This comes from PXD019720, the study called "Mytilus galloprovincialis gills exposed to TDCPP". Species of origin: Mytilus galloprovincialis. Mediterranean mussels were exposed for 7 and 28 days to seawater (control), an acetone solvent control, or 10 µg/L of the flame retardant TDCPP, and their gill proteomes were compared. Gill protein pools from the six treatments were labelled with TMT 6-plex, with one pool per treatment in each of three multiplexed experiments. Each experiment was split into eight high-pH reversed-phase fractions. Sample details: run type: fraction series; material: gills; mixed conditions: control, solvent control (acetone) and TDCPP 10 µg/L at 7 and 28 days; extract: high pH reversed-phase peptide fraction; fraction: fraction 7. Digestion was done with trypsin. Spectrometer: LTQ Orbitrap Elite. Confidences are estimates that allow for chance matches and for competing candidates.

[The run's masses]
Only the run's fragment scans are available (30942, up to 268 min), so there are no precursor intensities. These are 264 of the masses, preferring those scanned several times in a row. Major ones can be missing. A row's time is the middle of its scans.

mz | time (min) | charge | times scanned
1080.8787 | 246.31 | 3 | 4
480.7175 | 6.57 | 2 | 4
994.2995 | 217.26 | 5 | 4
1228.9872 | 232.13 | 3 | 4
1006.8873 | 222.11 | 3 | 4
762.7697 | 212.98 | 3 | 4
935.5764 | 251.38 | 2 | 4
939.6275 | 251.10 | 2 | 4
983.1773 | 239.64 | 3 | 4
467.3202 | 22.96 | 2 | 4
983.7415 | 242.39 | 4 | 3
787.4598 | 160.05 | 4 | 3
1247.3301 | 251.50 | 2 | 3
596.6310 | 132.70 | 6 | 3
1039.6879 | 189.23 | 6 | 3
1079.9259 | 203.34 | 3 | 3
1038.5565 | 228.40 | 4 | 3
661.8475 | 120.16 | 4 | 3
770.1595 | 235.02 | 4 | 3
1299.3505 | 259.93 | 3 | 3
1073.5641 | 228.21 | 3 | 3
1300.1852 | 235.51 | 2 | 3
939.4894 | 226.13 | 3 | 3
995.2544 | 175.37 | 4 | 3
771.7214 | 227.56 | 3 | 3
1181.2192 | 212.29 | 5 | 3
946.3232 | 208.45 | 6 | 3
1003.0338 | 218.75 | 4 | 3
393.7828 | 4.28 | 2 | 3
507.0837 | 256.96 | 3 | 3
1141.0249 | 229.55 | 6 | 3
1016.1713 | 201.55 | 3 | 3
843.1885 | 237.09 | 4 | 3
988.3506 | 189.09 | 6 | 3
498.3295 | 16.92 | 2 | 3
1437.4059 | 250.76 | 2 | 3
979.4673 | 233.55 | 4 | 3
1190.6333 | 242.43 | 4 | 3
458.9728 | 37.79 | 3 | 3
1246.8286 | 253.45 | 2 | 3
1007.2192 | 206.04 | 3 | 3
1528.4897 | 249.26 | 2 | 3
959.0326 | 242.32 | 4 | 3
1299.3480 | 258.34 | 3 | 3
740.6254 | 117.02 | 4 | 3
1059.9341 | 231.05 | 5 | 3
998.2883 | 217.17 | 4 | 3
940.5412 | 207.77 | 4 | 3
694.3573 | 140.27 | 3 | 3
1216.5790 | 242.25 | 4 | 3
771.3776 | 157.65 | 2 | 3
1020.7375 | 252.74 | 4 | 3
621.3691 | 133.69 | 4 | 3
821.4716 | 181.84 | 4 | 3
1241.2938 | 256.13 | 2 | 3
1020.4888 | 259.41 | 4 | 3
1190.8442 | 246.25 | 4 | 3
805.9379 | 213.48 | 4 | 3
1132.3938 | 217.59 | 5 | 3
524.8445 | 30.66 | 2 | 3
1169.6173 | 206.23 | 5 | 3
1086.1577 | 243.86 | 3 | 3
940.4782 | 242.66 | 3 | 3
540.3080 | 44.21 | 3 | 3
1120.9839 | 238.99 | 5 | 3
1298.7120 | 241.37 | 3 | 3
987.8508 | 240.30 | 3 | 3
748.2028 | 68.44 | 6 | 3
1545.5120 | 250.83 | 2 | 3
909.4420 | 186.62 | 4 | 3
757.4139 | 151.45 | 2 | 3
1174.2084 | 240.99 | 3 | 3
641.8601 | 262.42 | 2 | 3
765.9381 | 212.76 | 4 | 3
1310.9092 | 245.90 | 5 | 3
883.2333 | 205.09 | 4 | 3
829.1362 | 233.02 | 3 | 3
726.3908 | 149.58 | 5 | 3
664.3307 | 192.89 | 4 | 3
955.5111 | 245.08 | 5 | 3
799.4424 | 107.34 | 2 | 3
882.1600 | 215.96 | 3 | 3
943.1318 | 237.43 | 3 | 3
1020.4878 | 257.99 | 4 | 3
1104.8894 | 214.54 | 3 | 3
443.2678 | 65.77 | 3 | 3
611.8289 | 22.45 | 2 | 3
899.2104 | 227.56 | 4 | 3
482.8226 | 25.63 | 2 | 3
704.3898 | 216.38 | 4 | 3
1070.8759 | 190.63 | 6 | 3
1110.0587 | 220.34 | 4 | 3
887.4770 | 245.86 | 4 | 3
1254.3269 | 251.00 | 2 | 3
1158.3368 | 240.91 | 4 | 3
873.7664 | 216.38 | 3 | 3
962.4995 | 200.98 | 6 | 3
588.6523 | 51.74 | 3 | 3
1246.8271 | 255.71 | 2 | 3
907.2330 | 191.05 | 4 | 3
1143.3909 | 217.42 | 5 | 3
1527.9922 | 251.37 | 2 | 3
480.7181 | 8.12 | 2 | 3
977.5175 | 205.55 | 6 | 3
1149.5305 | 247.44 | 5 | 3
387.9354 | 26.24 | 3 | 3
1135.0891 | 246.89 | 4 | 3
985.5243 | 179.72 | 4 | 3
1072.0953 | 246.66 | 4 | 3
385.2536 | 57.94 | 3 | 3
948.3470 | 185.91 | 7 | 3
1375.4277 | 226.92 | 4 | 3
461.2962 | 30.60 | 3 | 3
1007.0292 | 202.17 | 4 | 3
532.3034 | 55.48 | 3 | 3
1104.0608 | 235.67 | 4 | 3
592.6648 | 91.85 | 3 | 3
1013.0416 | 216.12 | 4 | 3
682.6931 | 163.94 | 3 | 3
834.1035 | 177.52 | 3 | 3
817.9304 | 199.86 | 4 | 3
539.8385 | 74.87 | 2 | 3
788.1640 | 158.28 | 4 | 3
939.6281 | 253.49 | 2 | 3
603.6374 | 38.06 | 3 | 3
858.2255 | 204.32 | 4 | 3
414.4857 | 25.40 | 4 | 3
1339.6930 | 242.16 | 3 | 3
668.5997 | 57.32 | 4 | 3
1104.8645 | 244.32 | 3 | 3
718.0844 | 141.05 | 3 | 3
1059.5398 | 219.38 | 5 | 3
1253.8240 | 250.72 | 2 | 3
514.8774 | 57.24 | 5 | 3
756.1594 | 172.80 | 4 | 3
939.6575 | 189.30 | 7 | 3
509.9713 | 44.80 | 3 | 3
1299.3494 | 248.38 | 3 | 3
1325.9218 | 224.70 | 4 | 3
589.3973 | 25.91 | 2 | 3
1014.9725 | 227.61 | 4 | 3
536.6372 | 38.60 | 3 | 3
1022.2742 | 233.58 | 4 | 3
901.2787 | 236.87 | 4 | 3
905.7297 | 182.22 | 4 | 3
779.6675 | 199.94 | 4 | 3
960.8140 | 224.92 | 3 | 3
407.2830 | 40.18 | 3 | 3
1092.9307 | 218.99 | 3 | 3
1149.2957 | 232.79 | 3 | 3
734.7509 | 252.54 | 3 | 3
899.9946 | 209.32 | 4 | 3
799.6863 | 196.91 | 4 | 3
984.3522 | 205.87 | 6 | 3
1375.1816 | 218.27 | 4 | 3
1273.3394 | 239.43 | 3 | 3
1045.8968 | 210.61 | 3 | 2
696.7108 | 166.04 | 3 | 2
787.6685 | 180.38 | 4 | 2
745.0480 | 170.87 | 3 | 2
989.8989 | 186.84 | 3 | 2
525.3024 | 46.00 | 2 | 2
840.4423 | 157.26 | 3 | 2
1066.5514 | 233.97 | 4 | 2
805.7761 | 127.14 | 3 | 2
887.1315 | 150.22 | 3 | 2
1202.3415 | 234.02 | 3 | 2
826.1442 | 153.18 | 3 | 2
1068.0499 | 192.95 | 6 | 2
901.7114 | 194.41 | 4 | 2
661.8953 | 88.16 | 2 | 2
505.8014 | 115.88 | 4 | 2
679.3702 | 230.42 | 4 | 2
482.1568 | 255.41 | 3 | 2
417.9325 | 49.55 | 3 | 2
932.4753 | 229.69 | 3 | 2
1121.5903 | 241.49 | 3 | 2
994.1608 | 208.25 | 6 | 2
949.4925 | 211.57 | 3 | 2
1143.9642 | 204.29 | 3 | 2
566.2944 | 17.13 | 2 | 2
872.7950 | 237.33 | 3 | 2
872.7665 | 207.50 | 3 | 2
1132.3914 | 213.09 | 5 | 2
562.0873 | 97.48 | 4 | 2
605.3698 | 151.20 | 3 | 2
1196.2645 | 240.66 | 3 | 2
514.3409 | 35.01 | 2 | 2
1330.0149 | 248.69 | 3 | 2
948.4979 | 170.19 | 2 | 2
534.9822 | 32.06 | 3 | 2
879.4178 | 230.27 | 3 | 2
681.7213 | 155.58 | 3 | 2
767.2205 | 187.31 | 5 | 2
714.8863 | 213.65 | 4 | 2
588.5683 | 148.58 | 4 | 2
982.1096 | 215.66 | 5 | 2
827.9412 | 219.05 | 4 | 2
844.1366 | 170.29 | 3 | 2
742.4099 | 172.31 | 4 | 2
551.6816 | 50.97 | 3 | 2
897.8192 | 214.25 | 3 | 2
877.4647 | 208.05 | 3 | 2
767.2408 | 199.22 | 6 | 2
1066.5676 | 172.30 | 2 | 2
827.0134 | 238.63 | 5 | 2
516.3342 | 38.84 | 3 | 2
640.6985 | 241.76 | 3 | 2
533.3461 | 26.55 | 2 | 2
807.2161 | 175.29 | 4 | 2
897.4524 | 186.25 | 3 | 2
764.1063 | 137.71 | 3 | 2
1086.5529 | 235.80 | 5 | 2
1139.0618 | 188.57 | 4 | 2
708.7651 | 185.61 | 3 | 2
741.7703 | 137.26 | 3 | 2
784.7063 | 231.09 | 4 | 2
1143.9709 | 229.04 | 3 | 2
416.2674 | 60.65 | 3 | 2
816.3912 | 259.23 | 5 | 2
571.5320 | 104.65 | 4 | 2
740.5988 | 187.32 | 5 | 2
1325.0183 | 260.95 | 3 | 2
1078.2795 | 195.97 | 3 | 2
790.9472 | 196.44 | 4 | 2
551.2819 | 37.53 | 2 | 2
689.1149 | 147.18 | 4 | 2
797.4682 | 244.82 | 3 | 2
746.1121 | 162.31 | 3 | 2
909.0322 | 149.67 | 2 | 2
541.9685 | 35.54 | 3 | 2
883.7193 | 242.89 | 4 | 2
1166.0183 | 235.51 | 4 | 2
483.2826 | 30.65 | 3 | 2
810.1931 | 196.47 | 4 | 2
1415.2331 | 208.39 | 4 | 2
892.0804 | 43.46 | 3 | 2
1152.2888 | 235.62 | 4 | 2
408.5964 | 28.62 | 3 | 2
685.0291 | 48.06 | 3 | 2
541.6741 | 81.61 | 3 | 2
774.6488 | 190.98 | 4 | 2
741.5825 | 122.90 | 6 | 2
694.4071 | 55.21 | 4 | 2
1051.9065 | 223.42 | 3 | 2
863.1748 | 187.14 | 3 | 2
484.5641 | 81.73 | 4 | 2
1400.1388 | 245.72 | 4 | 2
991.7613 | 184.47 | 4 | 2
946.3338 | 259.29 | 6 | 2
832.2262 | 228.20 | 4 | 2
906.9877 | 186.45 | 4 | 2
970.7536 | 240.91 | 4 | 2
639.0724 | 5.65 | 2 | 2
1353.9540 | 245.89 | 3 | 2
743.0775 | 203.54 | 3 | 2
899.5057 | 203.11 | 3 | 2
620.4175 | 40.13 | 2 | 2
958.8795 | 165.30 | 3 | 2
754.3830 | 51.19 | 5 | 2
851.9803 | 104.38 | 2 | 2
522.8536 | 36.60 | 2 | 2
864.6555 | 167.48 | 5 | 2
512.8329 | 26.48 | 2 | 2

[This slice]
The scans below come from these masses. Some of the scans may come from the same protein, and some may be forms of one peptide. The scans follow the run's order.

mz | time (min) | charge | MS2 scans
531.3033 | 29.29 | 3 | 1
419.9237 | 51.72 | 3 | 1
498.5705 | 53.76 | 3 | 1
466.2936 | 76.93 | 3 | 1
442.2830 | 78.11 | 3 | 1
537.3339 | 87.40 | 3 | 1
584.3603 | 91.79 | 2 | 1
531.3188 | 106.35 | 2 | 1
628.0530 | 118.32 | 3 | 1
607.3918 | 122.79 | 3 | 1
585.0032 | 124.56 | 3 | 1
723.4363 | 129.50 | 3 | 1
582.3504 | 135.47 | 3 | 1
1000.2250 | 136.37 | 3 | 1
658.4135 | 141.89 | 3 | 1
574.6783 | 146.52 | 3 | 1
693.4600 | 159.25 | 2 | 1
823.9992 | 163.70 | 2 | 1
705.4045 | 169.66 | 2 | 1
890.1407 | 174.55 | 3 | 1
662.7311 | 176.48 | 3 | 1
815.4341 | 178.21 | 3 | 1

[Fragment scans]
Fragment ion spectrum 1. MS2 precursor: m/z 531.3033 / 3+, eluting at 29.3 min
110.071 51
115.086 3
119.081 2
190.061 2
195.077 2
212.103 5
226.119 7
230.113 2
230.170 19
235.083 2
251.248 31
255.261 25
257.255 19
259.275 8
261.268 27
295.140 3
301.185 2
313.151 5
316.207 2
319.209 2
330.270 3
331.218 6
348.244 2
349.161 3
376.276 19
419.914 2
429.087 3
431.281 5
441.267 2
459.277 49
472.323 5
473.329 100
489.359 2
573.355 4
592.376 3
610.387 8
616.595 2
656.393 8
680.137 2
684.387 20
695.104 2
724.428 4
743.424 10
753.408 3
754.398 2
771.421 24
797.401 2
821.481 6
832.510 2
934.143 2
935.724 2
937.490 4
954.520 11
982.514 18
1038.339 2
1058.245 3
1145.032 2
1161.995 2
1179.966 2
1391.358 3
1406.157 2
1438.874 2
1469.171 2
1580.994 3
Proposed peptide: [TMT6plex]-TQPQSPNHPK[TMT6plex] (confidence 0.99)
Fragment matches:
m/z 376.276: y1
m/z 473.329: y2
m/z 610.387: y3
m/z 724.428: y4
m/z 821.481: y5
m/z 331.218: b1
m/z 459.277: b2
m/z 684.387: b4
m/z 771.421: b5
m/z 982.514: b7
m/z 592.376: y3-18
m/z 441.267: b2-18
m/z 753.408: b5-18
m/z 754.398: b5-17
m/z 431.281: a2
m/z 656.393: a4
m/z 743.424: a5
m/z 954.520: a7
m/z 212.103: internal PN
m/z 226.119: internal QP
m/z 295.140: internal PQS-18
m/z 313.151: internal PQS
m/z 349.161: internal PNH
m/z 110.071: immonium H
m/z 230.170: cleaved tag

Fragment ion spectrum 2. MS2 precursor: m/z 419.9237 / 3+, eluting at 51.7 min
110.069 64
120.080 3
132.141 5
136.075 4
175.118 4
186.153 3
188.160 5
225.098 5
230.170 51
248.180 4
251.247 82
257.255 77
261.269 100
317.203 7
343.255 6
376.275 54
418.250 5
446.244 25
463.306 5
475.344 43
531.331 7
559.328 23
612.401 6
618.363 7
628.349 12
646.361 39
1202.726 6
Proposed peptide: [TMT6plex]-SELSHVK[TMT6plex] (confidence 0.95)
Fragment matches:
m/z 376.275: y1
m/z 475.344: y2
m/z 612.401: y3
m/z 317.203: b1
m/z 446.244: b2
m/z 559.328: b3
m/z 646.361: b4
m/z 628.349: b4-18
m/z 418.250: a2
m/z 531.331: a3
m/z 618.363: a4
m/z 225.098: internal SH
m/z 110.069: immonium H
m/z 230.170: cleaved tag

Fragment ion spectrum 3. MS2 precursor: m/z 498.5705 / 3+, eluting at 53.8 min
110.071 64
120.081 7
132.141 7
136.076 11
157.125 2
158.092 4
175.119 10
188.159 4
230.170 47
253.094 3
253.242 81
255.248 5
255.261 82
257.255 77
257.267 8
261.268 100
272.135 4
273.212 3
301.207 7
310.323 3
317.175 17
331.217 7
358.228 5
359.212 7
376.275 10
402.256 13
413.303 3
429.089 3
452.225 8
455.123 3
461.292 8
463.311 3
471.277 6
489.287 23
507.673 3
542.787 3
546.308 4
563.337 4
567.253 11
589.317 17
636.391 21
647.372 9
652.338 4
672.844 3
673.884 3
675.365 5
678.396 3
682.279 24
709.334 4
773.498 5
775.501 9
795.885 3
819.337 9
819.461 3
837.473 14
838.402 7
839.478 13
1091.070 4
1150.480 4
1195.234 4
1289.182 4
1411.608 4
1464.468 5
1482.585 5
Proposed peptide: [TMT6plex]-ATSWHDDYNR (confidence 0.99)
Fragment matches:
m/z 175.119: y1
m/z 452.225: y3
m/z 567.253: y4
m/z 682.279: y5
m/z 819.337: y6
m/z 301.207: b1
m/z 402.256: b2
m/z 489.287: b3
m/z 675.365: b4
m/z 158.092: y1-17
m/z 272.135: y2-17
m/z 471.277: b3-18
m/z 273.212: a1
m/z 461.292: a3
m/z 647.372: a4
m/z 110.071: immonium H
m/z 136.076: immonium Y
m/z 230.170: cleaved tag

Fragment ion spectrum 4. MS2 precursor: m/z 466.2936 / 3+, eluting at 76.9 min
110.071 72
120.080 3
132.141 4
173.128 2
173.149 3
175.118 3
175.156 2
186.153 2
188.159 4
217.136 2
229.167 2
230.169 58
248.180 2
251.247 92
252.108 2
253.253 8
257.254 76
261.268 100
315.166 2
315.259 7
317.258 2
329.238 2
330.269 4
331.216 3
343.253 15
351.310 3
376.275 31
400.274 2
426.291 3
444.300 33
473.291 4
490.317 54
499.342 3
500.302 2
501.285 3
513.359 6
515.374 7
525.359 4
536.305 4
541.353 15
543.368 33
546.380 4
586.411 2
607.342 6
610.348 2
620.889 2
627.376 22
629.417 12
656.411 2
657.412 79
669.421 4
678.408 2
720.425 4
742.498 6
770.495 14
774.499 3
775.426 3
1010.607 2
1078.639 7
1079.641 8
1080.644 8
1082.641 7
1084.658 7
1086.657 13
Proposed peptide: [TMT6plex]-ITVNIHNK[TMT6plex] (confidence 0.99)
Fragment matches:
m/z 376.275: y1
m/z 490.317: y2
m/z 627.376: y3
m/z 343.253: b1
m/z 444.300: b2
m/z 543.368: b3
m/z 657.412: b4
m/z 770.495: b5
m/z 473.291: y2-17
m/z 610.348: y3-17
m/z 426.291: b2-18
m/z 525.359: b3-18
m/z 315.259: a1
m/z 515.374: a3
m/z 629.417: a4
m/z 742.498: a5
m/z 252.108: internal HN
m/z 315.166: internal TVN
m/z 110.071: immonium H
m/z 230.169: cleaved tag
Another precursor seems to contribute: [TMT6plex]-TPLHLAC[Carbamidomethyl]K[TMT6plex]/3 at m/z 466.62, with y2 536.305, b3 541.353, y3 607.342, b4 678.408, y4 720.425

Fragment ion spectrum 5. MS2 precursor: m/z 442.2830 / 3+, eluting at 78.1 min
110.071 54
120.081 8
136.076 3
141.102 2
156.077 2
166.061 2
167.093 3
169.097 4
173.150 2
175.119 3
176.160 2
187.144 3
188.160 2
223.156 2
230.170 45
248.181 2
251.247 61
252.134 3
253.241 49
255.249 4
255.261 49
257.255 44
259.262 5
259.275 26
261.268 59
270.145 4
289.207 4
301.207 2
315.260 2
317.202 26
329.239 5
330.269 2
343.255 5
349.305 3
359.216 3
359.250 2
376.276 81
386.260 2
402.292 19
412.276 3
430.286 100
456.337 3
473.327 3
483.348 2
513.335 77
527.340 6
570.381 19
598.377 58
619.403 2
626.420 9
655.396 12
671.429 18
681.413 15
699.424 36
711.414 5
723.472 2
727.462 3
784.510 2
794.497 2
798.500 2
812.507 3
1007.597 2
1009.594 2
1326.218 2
Proposed peptide: [TMT6plex]-SLPATIHK[TMT6plex] (confidence 0.99)
Fragment matches:
m/z 376.276: y1
m/z 513.335: y2
m/z 626.420: y3
m/z 727.462: y4
m/z 798.500: y5
m/z 317.202: b1
m/z 430.286: b2
m/z 527.340: b3
m/z 598.377: b4
m/z 699.424: b5
m/z 812.507: b6
m/z 359.250: y1-17
m/z 412.276: b2-18
m/z 681.413: b5-18
m/z 794.497: b6-18
m/z 289.207: a1
m/z 402.292: a2
m/z 570.381: a4
m/z 671.429: a5
m/z 784.510: a6
m/z 141.102: internal PA-28
m/z 169.097: internal PA
m/z 252.134: internal PAT-18
m/z 270.145: internal PAT
m/z 110.071: immonium H
m/z 230.170: cleaved tag

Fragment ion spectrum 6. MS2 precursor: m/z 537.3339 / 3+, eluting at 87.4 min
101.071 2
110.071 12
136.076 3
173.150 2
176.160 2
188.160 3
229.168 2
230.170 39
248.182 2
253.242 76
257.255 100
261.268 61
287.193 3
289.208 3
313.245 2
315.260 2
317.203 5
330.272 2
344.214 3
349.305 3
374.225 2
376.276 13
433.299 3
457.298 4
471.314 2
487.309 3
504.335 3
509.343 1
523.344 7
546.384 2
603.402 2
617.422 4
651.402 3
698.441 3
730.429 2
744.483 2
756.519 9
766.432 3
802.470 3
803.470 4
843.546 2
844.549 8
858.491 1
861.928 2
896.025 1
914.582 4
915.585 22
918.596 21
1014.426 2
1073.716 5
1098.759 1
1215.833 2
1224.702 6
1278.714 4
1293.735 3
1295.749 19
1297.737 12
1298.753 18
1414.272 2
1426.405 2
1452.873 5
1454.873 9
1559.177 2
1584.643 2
Proposed peptide: [TMT6plex]-GSLK[TMT6plex]DQFK[TMT6plex] (confidence 0.90)
Fragment matches:
m/z 376.276: y1
m/z 523.344: y2
m/z 651.402: y3
m/z 766.432: y4
m/z 287.193: b1
m/z 374.225: b2
m/z 487.309: b3
m/z 101.071: immonium Q
m/z 230.170: cleaved tag

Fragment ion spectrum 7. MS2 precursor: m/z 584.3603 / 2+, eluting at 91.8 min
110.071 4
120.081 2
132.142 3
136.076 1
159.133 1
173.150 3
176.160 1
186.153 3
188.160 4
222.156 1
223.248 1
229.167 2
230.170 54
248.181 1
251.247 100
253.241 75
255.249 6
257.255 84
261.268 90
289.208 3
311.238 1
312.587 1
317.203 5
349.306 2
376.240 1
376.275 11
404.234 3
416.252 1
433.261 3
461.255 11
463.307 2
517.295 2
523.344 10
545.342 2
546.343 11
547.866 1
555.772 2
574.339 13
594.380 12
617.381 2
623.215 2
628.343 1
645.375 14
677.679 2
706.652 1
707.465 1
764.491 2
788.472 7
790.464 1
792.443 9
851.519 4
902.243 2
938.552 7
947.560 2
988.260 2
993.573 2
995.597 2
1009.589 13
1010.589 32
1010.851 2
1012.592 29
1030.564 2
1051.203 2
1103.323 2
Proposed peptide: [TMT6plex]-SSGIAFK[TMT6plex] (confidence 0.99)
Fragment matches:
m/z 376.275: y1
m/z 523.344: y2
m/z 594.380: y3
m/z 707.465: y4
m/z 764.491: y5
m/z 851.519: y6
m/z 317.203: b1
m/z 404.234: b2
m/z 461.255: b3
m/z 574.339: b4
m/z 645.375: b5
m/z 792.443: b6
m/z 289.208: a1
m/z 376.240: a2
m/z 433.261: a3
m/z 546.343: a4
m/z 617.381: a5
m/z 120.081: immonium F
m/z 230.170: cleaved tag

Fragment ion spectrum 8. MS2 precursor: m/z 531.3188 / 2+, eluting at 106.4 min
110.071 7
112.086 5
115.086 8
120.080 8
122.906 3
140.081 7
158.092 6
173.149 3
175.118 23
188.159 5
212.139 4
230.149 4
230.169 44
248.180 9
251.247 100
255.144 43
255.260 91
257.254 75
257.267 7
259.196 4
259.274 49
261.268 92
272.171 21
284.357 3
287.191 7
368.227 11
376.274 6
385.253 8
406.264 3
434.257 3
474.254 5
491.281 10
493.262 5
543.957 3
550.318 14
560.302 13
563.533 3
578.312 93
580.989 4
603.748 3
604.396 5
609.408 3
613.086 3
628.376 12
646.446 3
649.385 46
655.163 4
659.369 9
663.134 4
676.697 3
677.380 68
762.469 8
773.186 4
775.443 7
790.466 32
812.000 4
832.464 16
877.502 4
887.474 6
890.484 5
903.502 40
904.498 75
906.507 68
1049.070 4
Proposed peptide: [TMT6plex]-GFGSVLPR (confidence 0.99)
Fragment matches:
m/z 175.118: y1
m/z 272.171: y2
m/z 385.253: y3
m/z 628.376: y6
m/z 775.443: y7
m/z 287.191: b1
m/z 434.257: b2
m/z 491.281: b3
m/z 578.312: b4
m/z 677.380: b5
m/z 790.466: b6
m/z 158.092: y1-17
m/z 255.144: y2-17
m/z 368.227: y3-17
m/z 560.302: b4-18
m/z 659.369: b5-18
m/z 259.196: a1
m/z 406.264: a2
m/z 550.318: a4
m/z 649.385: a5
m/z 762.469: a6
m/z 112.086: immonium R-17
m/z 120.080: immonium F
m/z 230.169: cleaved tag

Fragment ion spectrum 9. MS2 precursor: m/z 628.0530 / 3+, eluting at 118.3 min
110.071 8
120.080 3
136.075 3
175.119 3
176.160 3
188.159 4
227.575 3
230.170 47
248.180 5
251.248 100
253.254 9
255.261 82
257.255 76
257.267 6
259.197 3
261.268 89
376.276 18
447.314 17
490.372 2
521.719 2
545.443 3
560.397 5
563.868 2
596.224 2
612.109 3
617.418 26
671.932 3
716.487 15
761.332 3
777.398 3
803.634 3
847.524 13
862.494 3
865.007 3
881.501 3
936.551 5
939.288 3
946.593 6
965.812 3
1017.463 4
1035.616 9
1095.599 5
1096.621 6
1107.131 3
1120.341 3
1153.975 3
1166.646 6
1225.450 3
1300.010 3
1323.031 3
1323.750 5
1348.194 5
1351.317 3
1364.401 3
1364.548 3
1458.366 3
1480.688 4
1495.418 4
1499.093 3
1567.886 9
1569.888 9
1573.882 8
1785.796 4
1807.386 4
Proposed peptide: [TMT6plex]-GK[TMT6plex]YEVMVGIAK[TMT6plex] (confidence 0.99)
Fragment matches:
m/z 376.276: y1
m/z 447.314: y2
m/z 560.397: y3
m/z 617.418: y4
m/z 716.487: y5
m/z 847.524: y6
m/z 946.593: y7
m/z 936.551: b4
m/z 1035.616: b5
m/z 1166.646: b6
m/z 259.197: a1
m/z 136.075: immonium Y
m/z 230.170: cleaved tag

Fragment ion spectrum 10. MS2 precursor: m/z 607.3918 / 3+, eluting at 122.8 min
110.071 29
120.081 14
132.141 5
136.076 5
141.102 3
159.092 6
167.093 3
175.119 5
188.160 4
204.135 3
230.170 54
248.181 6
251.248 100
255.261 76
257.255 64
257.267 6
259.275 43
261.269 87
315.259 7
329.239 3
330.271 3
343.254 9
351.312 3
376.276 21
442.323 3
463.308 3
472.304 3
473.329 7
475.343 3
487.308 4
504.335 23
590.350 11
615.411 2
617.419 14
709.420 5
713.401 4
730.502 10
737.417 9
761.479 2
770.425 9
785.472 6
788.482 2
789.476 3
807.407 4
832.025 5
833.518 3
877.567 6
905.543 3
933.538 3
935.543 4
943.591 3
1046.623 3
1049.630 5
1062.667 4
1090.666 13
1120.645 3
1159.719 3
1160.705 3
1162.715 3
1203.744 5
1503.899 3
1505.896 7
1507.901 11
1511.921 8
Proposed peptide: [TMT6plex]-LK[TMT6plex]NEFLIQK[TMT6plex] (confidence 0.99)
Fragment matches:
m/z 376.276: y1
m/z 504.335: y2
m/z 617.419: y3
m/z 730.502: y4
m/z 877.567: y5
m/z 343.254: b1
m/z 943.591: b4
m/z 472.304: b4^2
m/z 1090.666: b5
m/z 1203.744: b6
m/z 487.308: y2-17
m/z 315.259: a1
m/z 1062.667: a5
m/z 120.081: immonium F
m/z 230.170: cleaved tag

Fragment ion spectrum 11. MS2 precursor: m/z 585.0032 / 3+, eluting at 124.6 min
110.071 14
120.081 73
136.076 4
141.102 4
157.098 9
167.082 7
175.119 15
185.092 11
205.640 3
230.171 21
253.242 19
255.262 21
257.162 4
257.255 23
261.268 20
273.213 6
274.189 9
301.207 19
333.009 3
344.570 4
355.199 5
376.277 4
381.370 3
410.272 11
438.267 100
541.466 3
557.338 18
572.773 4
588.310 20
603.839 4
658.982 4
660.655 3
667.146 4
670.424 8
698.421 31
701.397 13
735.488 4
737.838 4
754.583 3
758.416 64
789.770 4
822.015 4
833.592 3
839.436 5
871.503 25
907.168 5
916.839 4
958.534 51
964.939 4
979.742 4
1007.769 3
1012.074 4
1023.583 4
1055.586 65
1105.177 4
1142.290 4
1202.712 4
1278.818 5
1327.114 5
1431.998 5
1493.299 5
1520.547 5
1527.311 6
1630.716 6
Proposed peptide: [TMT6plex]-AHFLPSIGIGQEVR (confidence 0.99)
Fragment matches:
m/z 175.119: y1
m/z 274.189: y2
m/z 588.310: y5
m/z 701.397: y6
m/z 758.416: y7
m/z 871.503: y8
m/z 958.534: y9
m/z 1055.586: y10
m/z 301.207: b1
m/z 438.267: b2
m/z 698.421: b4
m/z 257.162: y2-17
m/z 273.213: a1
m/z 410.272: a2
m/z 557.338: a3
m/z 670.424: a4
m/z 157.098: internal PS-28
m/z 167.082: internal PS-18
m/z 185.092: internal PS
m/z 355.199: internal PSIG
m/z 110.071: immonium H
m/z 120.081: immonium F
m/z 230.171: cleaved tag

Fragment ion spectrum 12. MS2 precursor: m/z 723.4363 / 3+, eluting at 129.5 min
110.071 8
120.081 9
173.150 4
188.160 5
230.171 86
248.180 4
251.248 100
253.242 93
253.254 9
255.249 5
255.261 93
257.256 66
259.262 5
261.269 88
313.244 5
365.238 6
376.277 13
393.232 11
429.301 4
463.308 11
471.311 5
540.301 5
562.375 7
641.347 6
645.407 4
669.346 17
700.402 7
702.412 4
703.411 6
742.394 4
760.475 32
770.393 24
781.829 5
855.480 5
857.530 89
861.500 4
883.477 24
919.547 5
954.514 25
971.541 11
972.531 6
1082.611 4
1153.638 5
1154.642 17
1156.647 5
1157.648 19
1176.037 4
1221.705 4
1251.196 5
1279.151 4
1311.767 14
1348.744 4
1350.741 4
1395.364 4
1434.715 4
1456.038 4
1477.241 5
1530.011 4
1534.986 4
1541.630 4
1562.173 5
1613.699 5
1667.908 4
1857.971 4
Proposed peptide: [TMT6plex]-YFETLAK[TMT6plex]PPTVSK[TMT6plex] (confidence 0.99)
Fragment matches:
m/z 376.277: y1
m/z 463.308: y2
m/z 562.375: y3
m/z 760.475: y5
m/z 857.530: y6
m/z 393.232: b1
m/z 540.301: b2
m/z 669.346: b3
m/z 770.393: b4
m/z 883.477: b5
m/z 954.514: b6
m/z 1311.767: b7
m/z 645.407: y4-18
m/z 365.238: a1
m/z 641.347: a3
m/z 742.394: a4
m/z 855.480: a5
m/z 120.081: immonium F
m/z 230.171: cleaved tag

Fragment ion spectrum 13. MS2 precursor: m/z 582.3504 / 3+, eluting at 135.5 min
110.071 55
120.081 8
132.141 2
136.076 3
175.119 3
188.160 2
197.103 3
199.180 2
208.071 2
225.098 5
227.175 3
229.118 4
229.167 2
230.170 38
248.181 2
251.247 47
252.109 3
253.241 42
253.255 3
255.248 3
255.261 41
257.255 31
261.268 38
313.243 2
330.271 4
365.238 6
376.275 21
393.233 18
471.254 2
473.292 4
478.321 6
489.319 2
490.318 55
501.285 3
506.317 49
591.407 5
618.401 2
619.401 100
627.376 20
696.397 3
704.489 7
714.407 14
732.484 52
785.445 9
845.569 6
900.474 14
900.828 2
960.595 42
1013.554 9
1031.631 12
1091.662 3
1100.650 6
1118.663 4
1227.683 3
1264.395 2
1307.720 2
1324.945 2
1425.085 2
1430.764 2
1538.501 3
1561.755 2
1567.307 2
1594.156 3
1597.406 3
Proposed peptide: [TMT6plex]-YLLILDASHNK[TMT6plex] (confidence 0.99)
Fragment matches:
m/z 376.275: y1
m/z 490.318: y2
m/z 627.376: y3
m/z 714.407: y4
m/z 785.445: y5
m/z 900.474: y6
m/z 1013.554: y7
m/z 393.233: b1
m/z 506.317: b2
m/z 619.401: b3
m/z 732.484: b4
m/z 845.569: b5
m/z 960.595: b6
m/z 1031.631: b7
m/z 1118.663: b8
m/z 473.292: y2-17
m/z 696.397: y4-18
m/z 1100.650: b8-18
m/z 365.238: a1
m/z 478.321: a2
m/z 591.407: a3
m/z 704.489: a4
m/z 197.103: internal SH-28
m/z 199.180: internal LL-28
m/z 225.098: internal SH
m/z 227.175: internal LL
m/z 229.118: internal LD
m/z 252.109: internal HN
m/z 110.071: immonium H
m/z 136.076: immonium Y
m/z 230.170: cleaved tag

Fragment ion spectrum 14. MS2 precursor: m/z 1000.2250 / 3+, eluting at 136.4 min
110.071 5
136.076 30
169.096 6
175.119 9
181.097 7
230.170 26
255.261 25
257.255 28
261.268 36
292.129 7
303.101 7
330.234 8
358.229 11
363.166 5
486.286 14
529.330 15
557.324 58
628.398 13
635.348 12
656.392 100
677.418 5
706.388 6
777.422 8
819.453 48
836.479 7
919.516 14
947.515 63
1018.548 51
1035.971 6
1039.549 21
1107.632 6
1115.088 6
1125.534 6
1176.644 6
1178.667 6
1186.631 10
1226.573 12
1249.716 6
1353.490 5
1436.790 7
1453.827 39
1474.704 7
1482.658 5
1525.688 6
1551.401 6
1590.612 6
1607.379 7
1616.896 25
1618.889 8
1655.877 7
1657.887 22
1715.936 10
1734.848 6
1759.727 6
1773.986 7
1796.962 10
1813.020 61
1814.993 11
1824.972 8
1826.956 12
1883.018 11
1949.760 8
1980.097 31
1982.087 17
Proposed peptide: [TMT6plex]-GAAGAVYQAPAPVYGK[TMT6plex]YVAAPVYTR (confidence 0.99)
Fragment matches:
m/z 175.119: y1
m/z 635.348: y5
m/z 706.388: y6
m/z 777.422: y7
m/z 1039.549: y9
m/z 1453.827: y11
m/z 1616.896: y12
m/z 1813.020: y14
m/z 358.229: b2
m/z 486.286: b4
m/z 557.324: b5
m/z 656.392: b6
m/z 819.453: b7
m/z 947.515: b8
m/z 1018.548: b9
m/z 1186.631: b11
m/z 1436.790: y11-17
m/z 330.234: a2
m/z 529.330: a5
m/z 628.398: a6
m/z 919.516: a8
m/z 169.096: internal AP
m/z 292.129: internal YQ
m/z 363.166: internal YQA
m/z 677.418: internal VYGK[TMT6plex]
m/z 136.076: immonium Y
m/z 230.170: cleaved tag

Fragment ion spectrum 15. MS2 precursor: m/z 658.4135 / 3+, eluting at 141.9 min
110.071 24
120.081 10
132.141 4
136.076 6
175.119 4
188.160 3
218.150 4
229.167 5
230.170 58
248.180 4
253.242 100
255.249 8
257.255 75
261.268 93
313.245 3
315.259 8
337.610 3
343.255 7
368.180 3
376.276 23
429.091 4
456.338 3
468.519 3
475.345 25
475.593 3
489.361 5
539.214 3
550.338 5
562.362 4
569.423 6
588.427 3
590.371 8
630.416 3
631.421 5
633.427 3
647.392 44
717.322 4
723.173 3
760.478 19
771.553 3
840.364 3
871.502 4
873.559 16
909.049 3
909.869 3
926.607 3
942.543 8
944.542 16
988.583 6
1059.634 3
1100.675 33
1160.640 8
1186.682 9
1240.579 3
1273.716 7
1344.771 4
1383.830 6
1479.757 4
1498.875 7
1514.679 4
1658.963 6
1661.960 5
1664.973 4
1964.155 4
Proposed peptide: [TMT6plex]-IK[TMT6plex]SPTDILGDVK[TMT6plex] (confidence 0.99)
Fragment matches:
m/z 376.276: y1
m/z 475.345: y2
m/z 590.371: y3
m/z 647.392: y4
m/z 760.478: y5
m/z 873.559: y6
m/z 988.583: y7
m/z 1186.682: y9
m/z 1273.716: y10
m/z 343.255: b1
m/z 1100.675: b6
m/z 1498.875: b10
m/z 315.259: a1
m/z 230.170: cleaved tag

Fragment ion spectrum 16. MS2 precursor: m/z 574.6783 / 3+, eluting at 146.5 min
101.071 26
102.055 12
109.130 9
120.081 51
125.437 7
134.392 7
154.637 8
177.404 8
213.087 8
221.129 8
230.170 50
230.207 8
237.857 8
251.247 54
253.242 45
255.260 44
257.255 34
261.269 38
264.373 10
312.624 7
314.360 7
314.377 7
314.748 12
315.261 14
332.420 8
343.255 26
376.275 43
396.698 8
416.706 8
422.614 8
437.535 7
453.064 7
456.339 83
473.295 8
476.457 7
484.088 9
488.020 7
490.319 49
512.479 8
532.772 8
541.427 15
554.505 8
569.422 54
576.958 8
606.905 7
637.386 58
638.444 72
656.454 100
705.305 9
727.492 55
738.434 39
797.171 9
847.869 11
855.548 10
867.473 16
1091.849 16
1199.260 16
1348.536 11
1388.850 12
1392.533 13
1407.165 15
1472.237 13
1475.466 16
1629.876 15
Proposed peptide: [TMT6plex]-ILISAQETFNK[TMT6plex] (confidence 0.99)
Fragment matches:
m/z 376.275: y1
m/z 490.319: y2
m/z 637.386: y3
m/z 738.434: y4
m/z 867.473: y5
m/z 343.255: b1
m/z 456.339: b2
m/z 569.422: b3
m/z 656.454: b4
m/z 727.492: b5
m/z 855.548: b6
m/z 473.295: y2-17
m/z 638.444: b4-18
m/z 315.261: a1
m/z 541.427: a3
m/z 101.071: immonium Q
m/z 102.055: immonium E
m/z 120.081: immonium F
m/z 230.170: cleaved tag

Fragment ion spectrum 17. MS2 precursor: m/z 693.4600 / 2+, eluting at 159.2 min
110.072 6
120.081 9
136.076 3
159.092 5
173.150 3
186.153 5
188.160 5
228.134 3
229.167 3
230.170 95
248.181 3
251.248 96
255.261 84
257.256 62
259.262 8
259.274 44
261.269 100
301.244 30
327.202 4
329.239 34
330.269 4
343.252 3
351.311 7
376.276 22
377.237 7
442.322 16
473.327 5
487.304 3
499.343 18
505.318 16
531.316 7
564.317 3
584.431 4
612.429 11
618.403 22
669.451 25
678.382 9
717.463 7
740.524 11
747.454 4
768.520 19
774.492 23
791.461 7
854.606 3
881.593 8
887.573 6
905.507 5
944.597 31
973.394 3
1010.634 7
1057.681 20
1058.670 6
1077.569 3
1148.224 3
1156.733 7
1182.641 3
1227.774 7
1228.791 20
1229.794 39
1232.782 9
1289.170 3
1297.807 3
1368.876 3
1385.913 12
Proposed peptide: [TMT6plex]-VLGLGVLEK[TMT6plex] (confidence 0.99)
Fragment matches:
m/z 376.276: y1
m/z 505.318: y2
m/z 618.403: y3
m/z 717.463: y4
m/z 774.492: y5
m/z 887.573: y6
m/z 944.597: y7
m/z 1057.681: y8
m/z 329.239: b1
m/z 442.322: b2
m/z 499.343: b3
m/z 612.429: b4
m/z 669.451: b5
m/z 768.520: b6
m/z 881.593: b7
m/z 1010.634: b8
m/z 487.304: y2-18
m/z 301.244: a1
m/z 584.431: a4
m/z 740.524: a6
m/z 1385.913: precursor
m/z 228.134: internal GLG
m/z 327.202: internal GLGV
m/z 230.170: cleaved tag

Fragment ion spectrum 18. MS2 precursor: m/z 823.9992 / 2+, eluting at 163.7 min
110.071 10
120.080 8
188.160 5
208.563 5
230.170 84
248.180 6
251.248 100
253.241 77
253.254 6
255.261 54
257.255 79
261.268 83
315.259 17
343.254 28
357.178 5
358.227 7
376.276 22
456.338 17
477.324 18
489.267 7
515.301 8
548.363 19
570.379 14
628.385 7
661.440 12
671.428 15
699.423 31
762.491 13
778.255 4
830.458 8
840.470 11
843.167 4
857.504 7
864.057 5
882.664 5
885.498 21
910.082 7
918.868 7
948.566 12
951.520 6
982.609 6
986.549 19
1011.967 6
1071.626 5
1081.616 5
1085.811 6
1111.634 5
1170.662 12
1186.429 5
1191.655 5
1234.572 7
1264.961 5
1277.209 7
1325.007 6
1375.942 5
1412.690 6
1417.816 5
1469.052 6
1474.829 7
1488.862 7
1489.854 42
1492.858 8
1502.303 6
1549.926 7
Proposed peptide: [TMT6plex]-LLNEWTIATK[TMT6plex] (confidence 0.99)
Fragment matches:
m/z 376.276: y1
m/z 477.324: y2
m/z 548.363: y3
m/z 661.440: y4
m/z 762.491: y5
m/z 948.566: y6
m/z 1191.655: y8
m/z 343.254: b1
m/z 456.338: b2
m/z 570.379: b3
m/z 699.423: b4
m/z 885.498: b5
m/z 986.549: b6
m/z 1170.662: b8
m/z 1081.616: b7-18
m/z 315.259: a1
m/z 671.428: a4
m/z 857.504: a5
m/z 357.178: internal LNE
m/z 230.170: cleaved tag

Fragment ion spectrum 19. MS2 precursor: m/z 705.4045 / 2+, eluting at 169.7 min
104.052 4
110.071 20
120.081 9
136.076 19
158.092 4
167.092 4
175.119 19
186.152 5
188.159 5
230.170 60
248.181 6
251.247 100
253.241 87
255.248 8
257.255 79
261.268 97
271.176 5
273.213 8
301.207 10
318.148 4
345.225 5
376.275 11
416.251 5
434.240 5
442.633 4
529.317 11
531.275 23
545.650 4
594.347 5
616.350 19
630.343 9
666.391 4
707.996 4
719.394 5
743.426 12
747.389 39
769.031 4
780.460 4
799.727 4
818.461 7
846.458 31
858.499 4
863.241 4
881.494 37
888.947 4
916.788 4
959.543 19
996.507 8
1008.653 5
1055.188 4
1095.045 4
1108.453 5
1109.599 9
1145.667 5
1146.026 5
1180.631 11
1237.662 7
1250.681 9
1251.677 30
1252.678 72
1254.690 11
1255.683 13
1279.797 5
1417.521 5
Proposed peptide: [TMT6plex]-ALDSMVLYLR (confidence 0.99)
Fragment matches:
m/z 175.119: y1
m/z 881.494: y7
m/z 996.507: y8
m/z 1109.599: y9
m/z 301.207: b1
m/z 529.317: b3
m/z 616.350: b4
m/z 747.389: b5
m/z 846.458: b6
m/z 959.543: b7
m/z 158.092: y1-17
m/z 271.176: y2-17
m/z 434.240: y3-17
m/z 273.213: a1
m/z 719.394: a5
m/z 818.461: a6
m/z 318.148: internal SMV
m/z 104.052: immonium M
m/z 136.076: immonium Y
m/z 230.170: cleaved tag

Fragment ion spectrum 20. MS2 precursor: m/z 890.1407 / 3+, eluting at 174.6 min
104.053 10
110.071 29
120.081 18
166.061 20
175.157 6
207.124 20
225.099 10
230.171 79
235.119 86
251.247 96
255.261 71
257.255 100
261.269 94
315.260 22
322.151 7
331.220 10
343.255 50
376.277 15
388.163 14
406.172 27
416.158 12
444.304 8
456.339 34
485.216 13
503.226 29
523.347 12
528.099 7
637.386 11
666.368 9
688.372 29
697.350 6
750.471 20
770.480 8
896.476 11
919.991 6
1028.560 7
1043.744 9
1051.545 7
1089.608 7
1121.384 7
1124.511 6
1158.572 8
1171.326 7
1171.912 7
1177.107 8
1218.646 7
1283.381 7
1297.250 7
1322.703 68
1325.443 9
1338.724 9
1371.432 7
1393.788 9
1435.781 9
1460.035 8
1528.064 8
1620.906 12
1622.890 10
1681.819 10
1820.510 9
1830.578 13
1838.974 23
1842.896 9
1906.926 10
Proposed peptide: [TMT6plex]-TLEDYK[TMT6plex]NAVTMNTLLPHSY (confidence 0.90)
Fragment matches:
m/z 406.172: y3
m/z 503.226: y4
m/z 331.220: b1
m/z 444.304: b2
m/z 688.372: b4
m/z 1838.974: b12
m/z 919.991: b12^2
m/z 388.163: y3-18
m/z 485.216: y4-18
m/z 1158.572: y10-18
m/z 104.053: immonium M
m/z 110.071: immonium H
m/z 230.171: cleaved tag

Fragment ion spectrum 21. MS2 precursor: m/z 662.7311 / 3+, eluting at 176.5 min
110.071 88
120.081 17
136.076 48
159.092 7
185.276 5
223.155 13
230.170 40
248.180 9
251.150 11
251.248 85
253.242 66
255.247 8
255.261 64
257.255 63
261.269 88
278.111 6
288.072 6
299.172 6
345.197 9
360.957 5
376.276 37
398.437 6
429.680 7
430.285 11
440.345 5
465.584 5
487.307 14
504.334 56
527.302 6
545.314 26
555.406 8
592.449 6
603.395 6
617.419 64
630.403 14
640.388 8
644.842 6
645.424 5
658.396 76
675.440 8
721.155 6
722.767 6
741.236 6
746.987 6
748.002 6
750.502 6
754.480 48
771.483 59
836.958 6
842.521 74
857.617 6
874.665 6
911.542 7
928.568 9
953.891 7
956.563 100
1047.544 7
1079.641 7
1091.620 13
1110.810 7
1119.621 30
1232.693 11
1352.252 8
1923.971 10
Proposed peptide: [TMT6plex]-DISILANYIHLQK[TMT6plex] (confidence 0.99)
Fragment matches:
m/z 376.276: y1
m/z 504.334: y2
m/z 617.419: y3
m/z 754.480: y4
m/z 345.197: b1
m/z 545.314: b3
m/z 658.396: b4
m/z 771.483: b5
m/z 842.521: b6
m/z 956.563: b7
m/z 1119.621: b8
m/z 487.307: y2-17
m/z 527.302: b3-18
m/z 640.388: b4-18
m/z 430.285: a2
m/z 630.403: a4
m/z 928.568: a7
m/z 223.155: internal IH-28
m/z 251.150: internal IH
m/z 299.172: internal LAN
m/z 110.071: immonium H
m/z 136.076: immonium Y
m/z 230.170: cleaved tag

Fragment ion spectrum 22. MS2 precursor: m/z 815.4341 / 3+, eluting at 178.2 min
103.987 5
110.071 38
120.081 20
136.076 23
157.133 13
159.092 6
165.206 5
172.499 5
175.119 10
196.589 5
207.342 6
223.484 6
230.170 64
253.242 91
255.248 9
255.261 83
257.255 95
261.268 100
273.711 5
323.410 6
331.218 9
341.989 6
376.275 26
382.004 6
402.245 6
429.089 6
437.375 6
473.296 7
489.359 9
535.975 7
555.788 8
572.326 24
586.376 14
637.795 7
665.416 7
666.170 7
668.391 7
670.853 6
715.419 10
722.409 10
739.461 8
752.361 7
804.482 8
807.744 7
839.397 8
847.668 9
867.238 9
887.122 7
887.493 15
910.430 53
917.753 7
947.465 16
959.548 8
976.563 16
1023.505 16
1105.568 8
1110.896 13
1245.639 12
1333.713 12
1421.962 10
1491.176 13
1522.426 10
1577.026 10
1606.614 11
Proposed peptide: [TMT6plex]-TFGC[Carbamidomethyl]GSAIASSSLATEWIK[TMT6plex] (confidence 0.99)
Fragment matches:
m/z 376.275: y1
m/z 489.359: y2
m/z 804.482: y4
m/z 976.563: y6
m/z 331.218: b1
m/z 752.361: b5
m/z 839.397: b6
m/z 910.430: b7
m/z 1023.505: b8
m/z 959.548: y6-17
m/z 1333.713: y10-17
m/z 120.081: immonium F
m/z 159.092: immonium W
m/z 230.170: cleaved tag

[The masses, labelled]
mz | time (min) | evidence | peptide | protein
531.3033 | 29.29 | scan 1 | [TMT6plex]-TQPQSPNHPK[TMT6plex] | Dynein heavy chain, axonemal (A0A8B6HBF9)
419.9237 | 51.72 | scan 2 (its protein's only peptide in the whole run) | [TMT6plex]-SELSHVK[TMT6plex] | Sodium channel and clathrin linker 1 (A0A8B6F9U9) (rests on one peptide)
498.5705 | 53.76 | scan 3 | [TMT6plex]-ATSWHDDYNR | Dynein heavy chain, axonemal (A0A8B6HBF9)
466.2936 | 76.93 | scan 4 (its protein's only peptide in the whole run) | [TMT6plex]-ITVNIHNK[TMT6plex] | Uncharacterized protein (A0A8B6G2Q0) (rests on one peptide)
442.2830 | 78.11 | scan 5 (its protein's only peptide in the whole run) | [TMT6plex]-SLPATIHK[TMT6plex] | Uncharacterized protein (A0A8B6G1J2) (rests on one peptide)
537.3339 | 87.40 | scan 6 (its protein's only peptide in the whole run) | [TMT6plex]-GSLK[TMT6plex]DQFK[TMT6plex] | Uncharacterized protein (A0A8B6C6F0) (rests on one peptide)
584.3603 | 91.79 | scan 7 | [TMT6plex]-SSGIAFK[TMT6plex] | Enolase 4 (A0A8B6H7U9)
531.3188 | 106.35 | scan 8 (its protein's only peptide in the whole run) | [TMT6plex]-GFGSVLPR | Uncharacterized protein (A0A8B6G9Y3) (rests on one peptide)
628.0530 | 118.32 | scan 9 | [TMT6plex]-GK[TMT6plex]YEVMVGIAK[TMT6plex] | Enolase 4 (A0A8B6H7U9)
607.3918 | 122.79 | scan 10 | [TMT6plex]-LK[TMT6plex]NEFLIQK[TMT6plex] | MICOS complex subunit MIC60 (A0A8B6F587)
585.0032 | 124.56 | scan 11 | [TMT6plex]-AHFLPSIGIGQEVR | Dynein heavy chain, axonemal (A0A8B6HBF9)
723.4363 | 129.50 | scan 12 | [TMT6plex]-YFETLAK[TMT6plex]PPTVSK[TMT6plex] | Enolase 4 (A0A8B6H7U9)
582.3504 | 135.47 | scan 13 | [TMT6plex]-YLLILDASHNK[TMT6plex] | Guanylate kinase-like domain-containing protein (A0A8B6F3U8)
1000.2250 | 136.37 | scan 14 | [TMT6plex]-GAAGAVYQAPAPVYGK[TMT6plex]YVAAPVYTR | Collagen, type IV, alpha (A0A8B6EZ83)
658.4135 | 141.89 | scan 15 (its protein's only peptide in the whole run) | [TMT6plex]-IK[TMT6plex]SPTDILGDVK[TMT6plex] | adenosine deaminase (A0A8B6DHM3) (rests on one peptide)
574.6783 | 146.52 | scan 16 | [TMT6plex]-ILISAQETFNK[TMT6plex] | MICOS complex subunit MIC60 (A0A8B6F587)
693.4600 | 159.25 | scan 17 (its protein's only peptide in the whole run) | [TMT6plex]-VLGLGVLEK[TMT6plex] | Cadherin-like beta-sandwich-like domain-containing protein (A0A8B6DQ01) (rests on one peptide)
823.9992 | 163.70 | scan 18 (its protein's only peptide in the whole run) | [TMT6plex]-LLNEWTIATK[TMT6plex] | RNA-binding protein 25 (A0A8B6GAV0) (rests on one peptide)
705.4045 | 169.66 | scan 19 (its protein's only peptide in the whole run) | [TMT6plex]-ALDSMVLYLR | Serrate RNA effector molecule homolog (A0A8B6DIC8) (rests on one peptide)
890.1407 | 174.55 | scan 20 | [TMT6plex]-TLEDYK[TMT6plex]NAVTMNTLLPHSY | S-methyl-5'-thioadenosine phosphorylase (A0A8B6EJH7)
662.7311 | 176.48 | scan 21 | [TMT6plex]-DISILANYIHLQK[TMT6plex] | Guanylate kinase-like domain-containing protein (A0A8B6F3U8)
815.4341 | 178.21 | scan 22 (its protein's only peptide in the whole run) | [TMT6plex]-TFGC[Carbamidomethyl]GSAIASSSLATEWIK[TMT6plex] | Iron-sulfur cluster assembly enzyme ISCU (A0A8B6FDW2) (rests on one peptide)

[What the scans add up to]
- Scans 1, 3 and 11: 3 peptides of Dynein heavy chain, axonemal (MGAL_10B063052, A0A8B6HBF9). These scans cover residues 557-566, 641-650 and 675-688 of its 2006 residues.
- Scans 7, 9 and 12: 3 peptides of Enolase 4 (MGAL_10B090922, A0A8B6H7U9). These scans cover residues 52-64, 410-420 and 490-496 of its 519 residues.
- Scans 10 and 16: 2 peptides of MICOS complex subunit MIC60 (MGAL_10B032260, A0A8B6F587). These scans cover residues 295-305 and 422-430 of its 715 residues.
- Scans 13 and 21: 2 peptides of Guanylate kinase-like domain-containing protein (MGAL_10B047624, A0A8B6F3U8). These scans cover residues 118-130 and 149-159 of its 805 residues.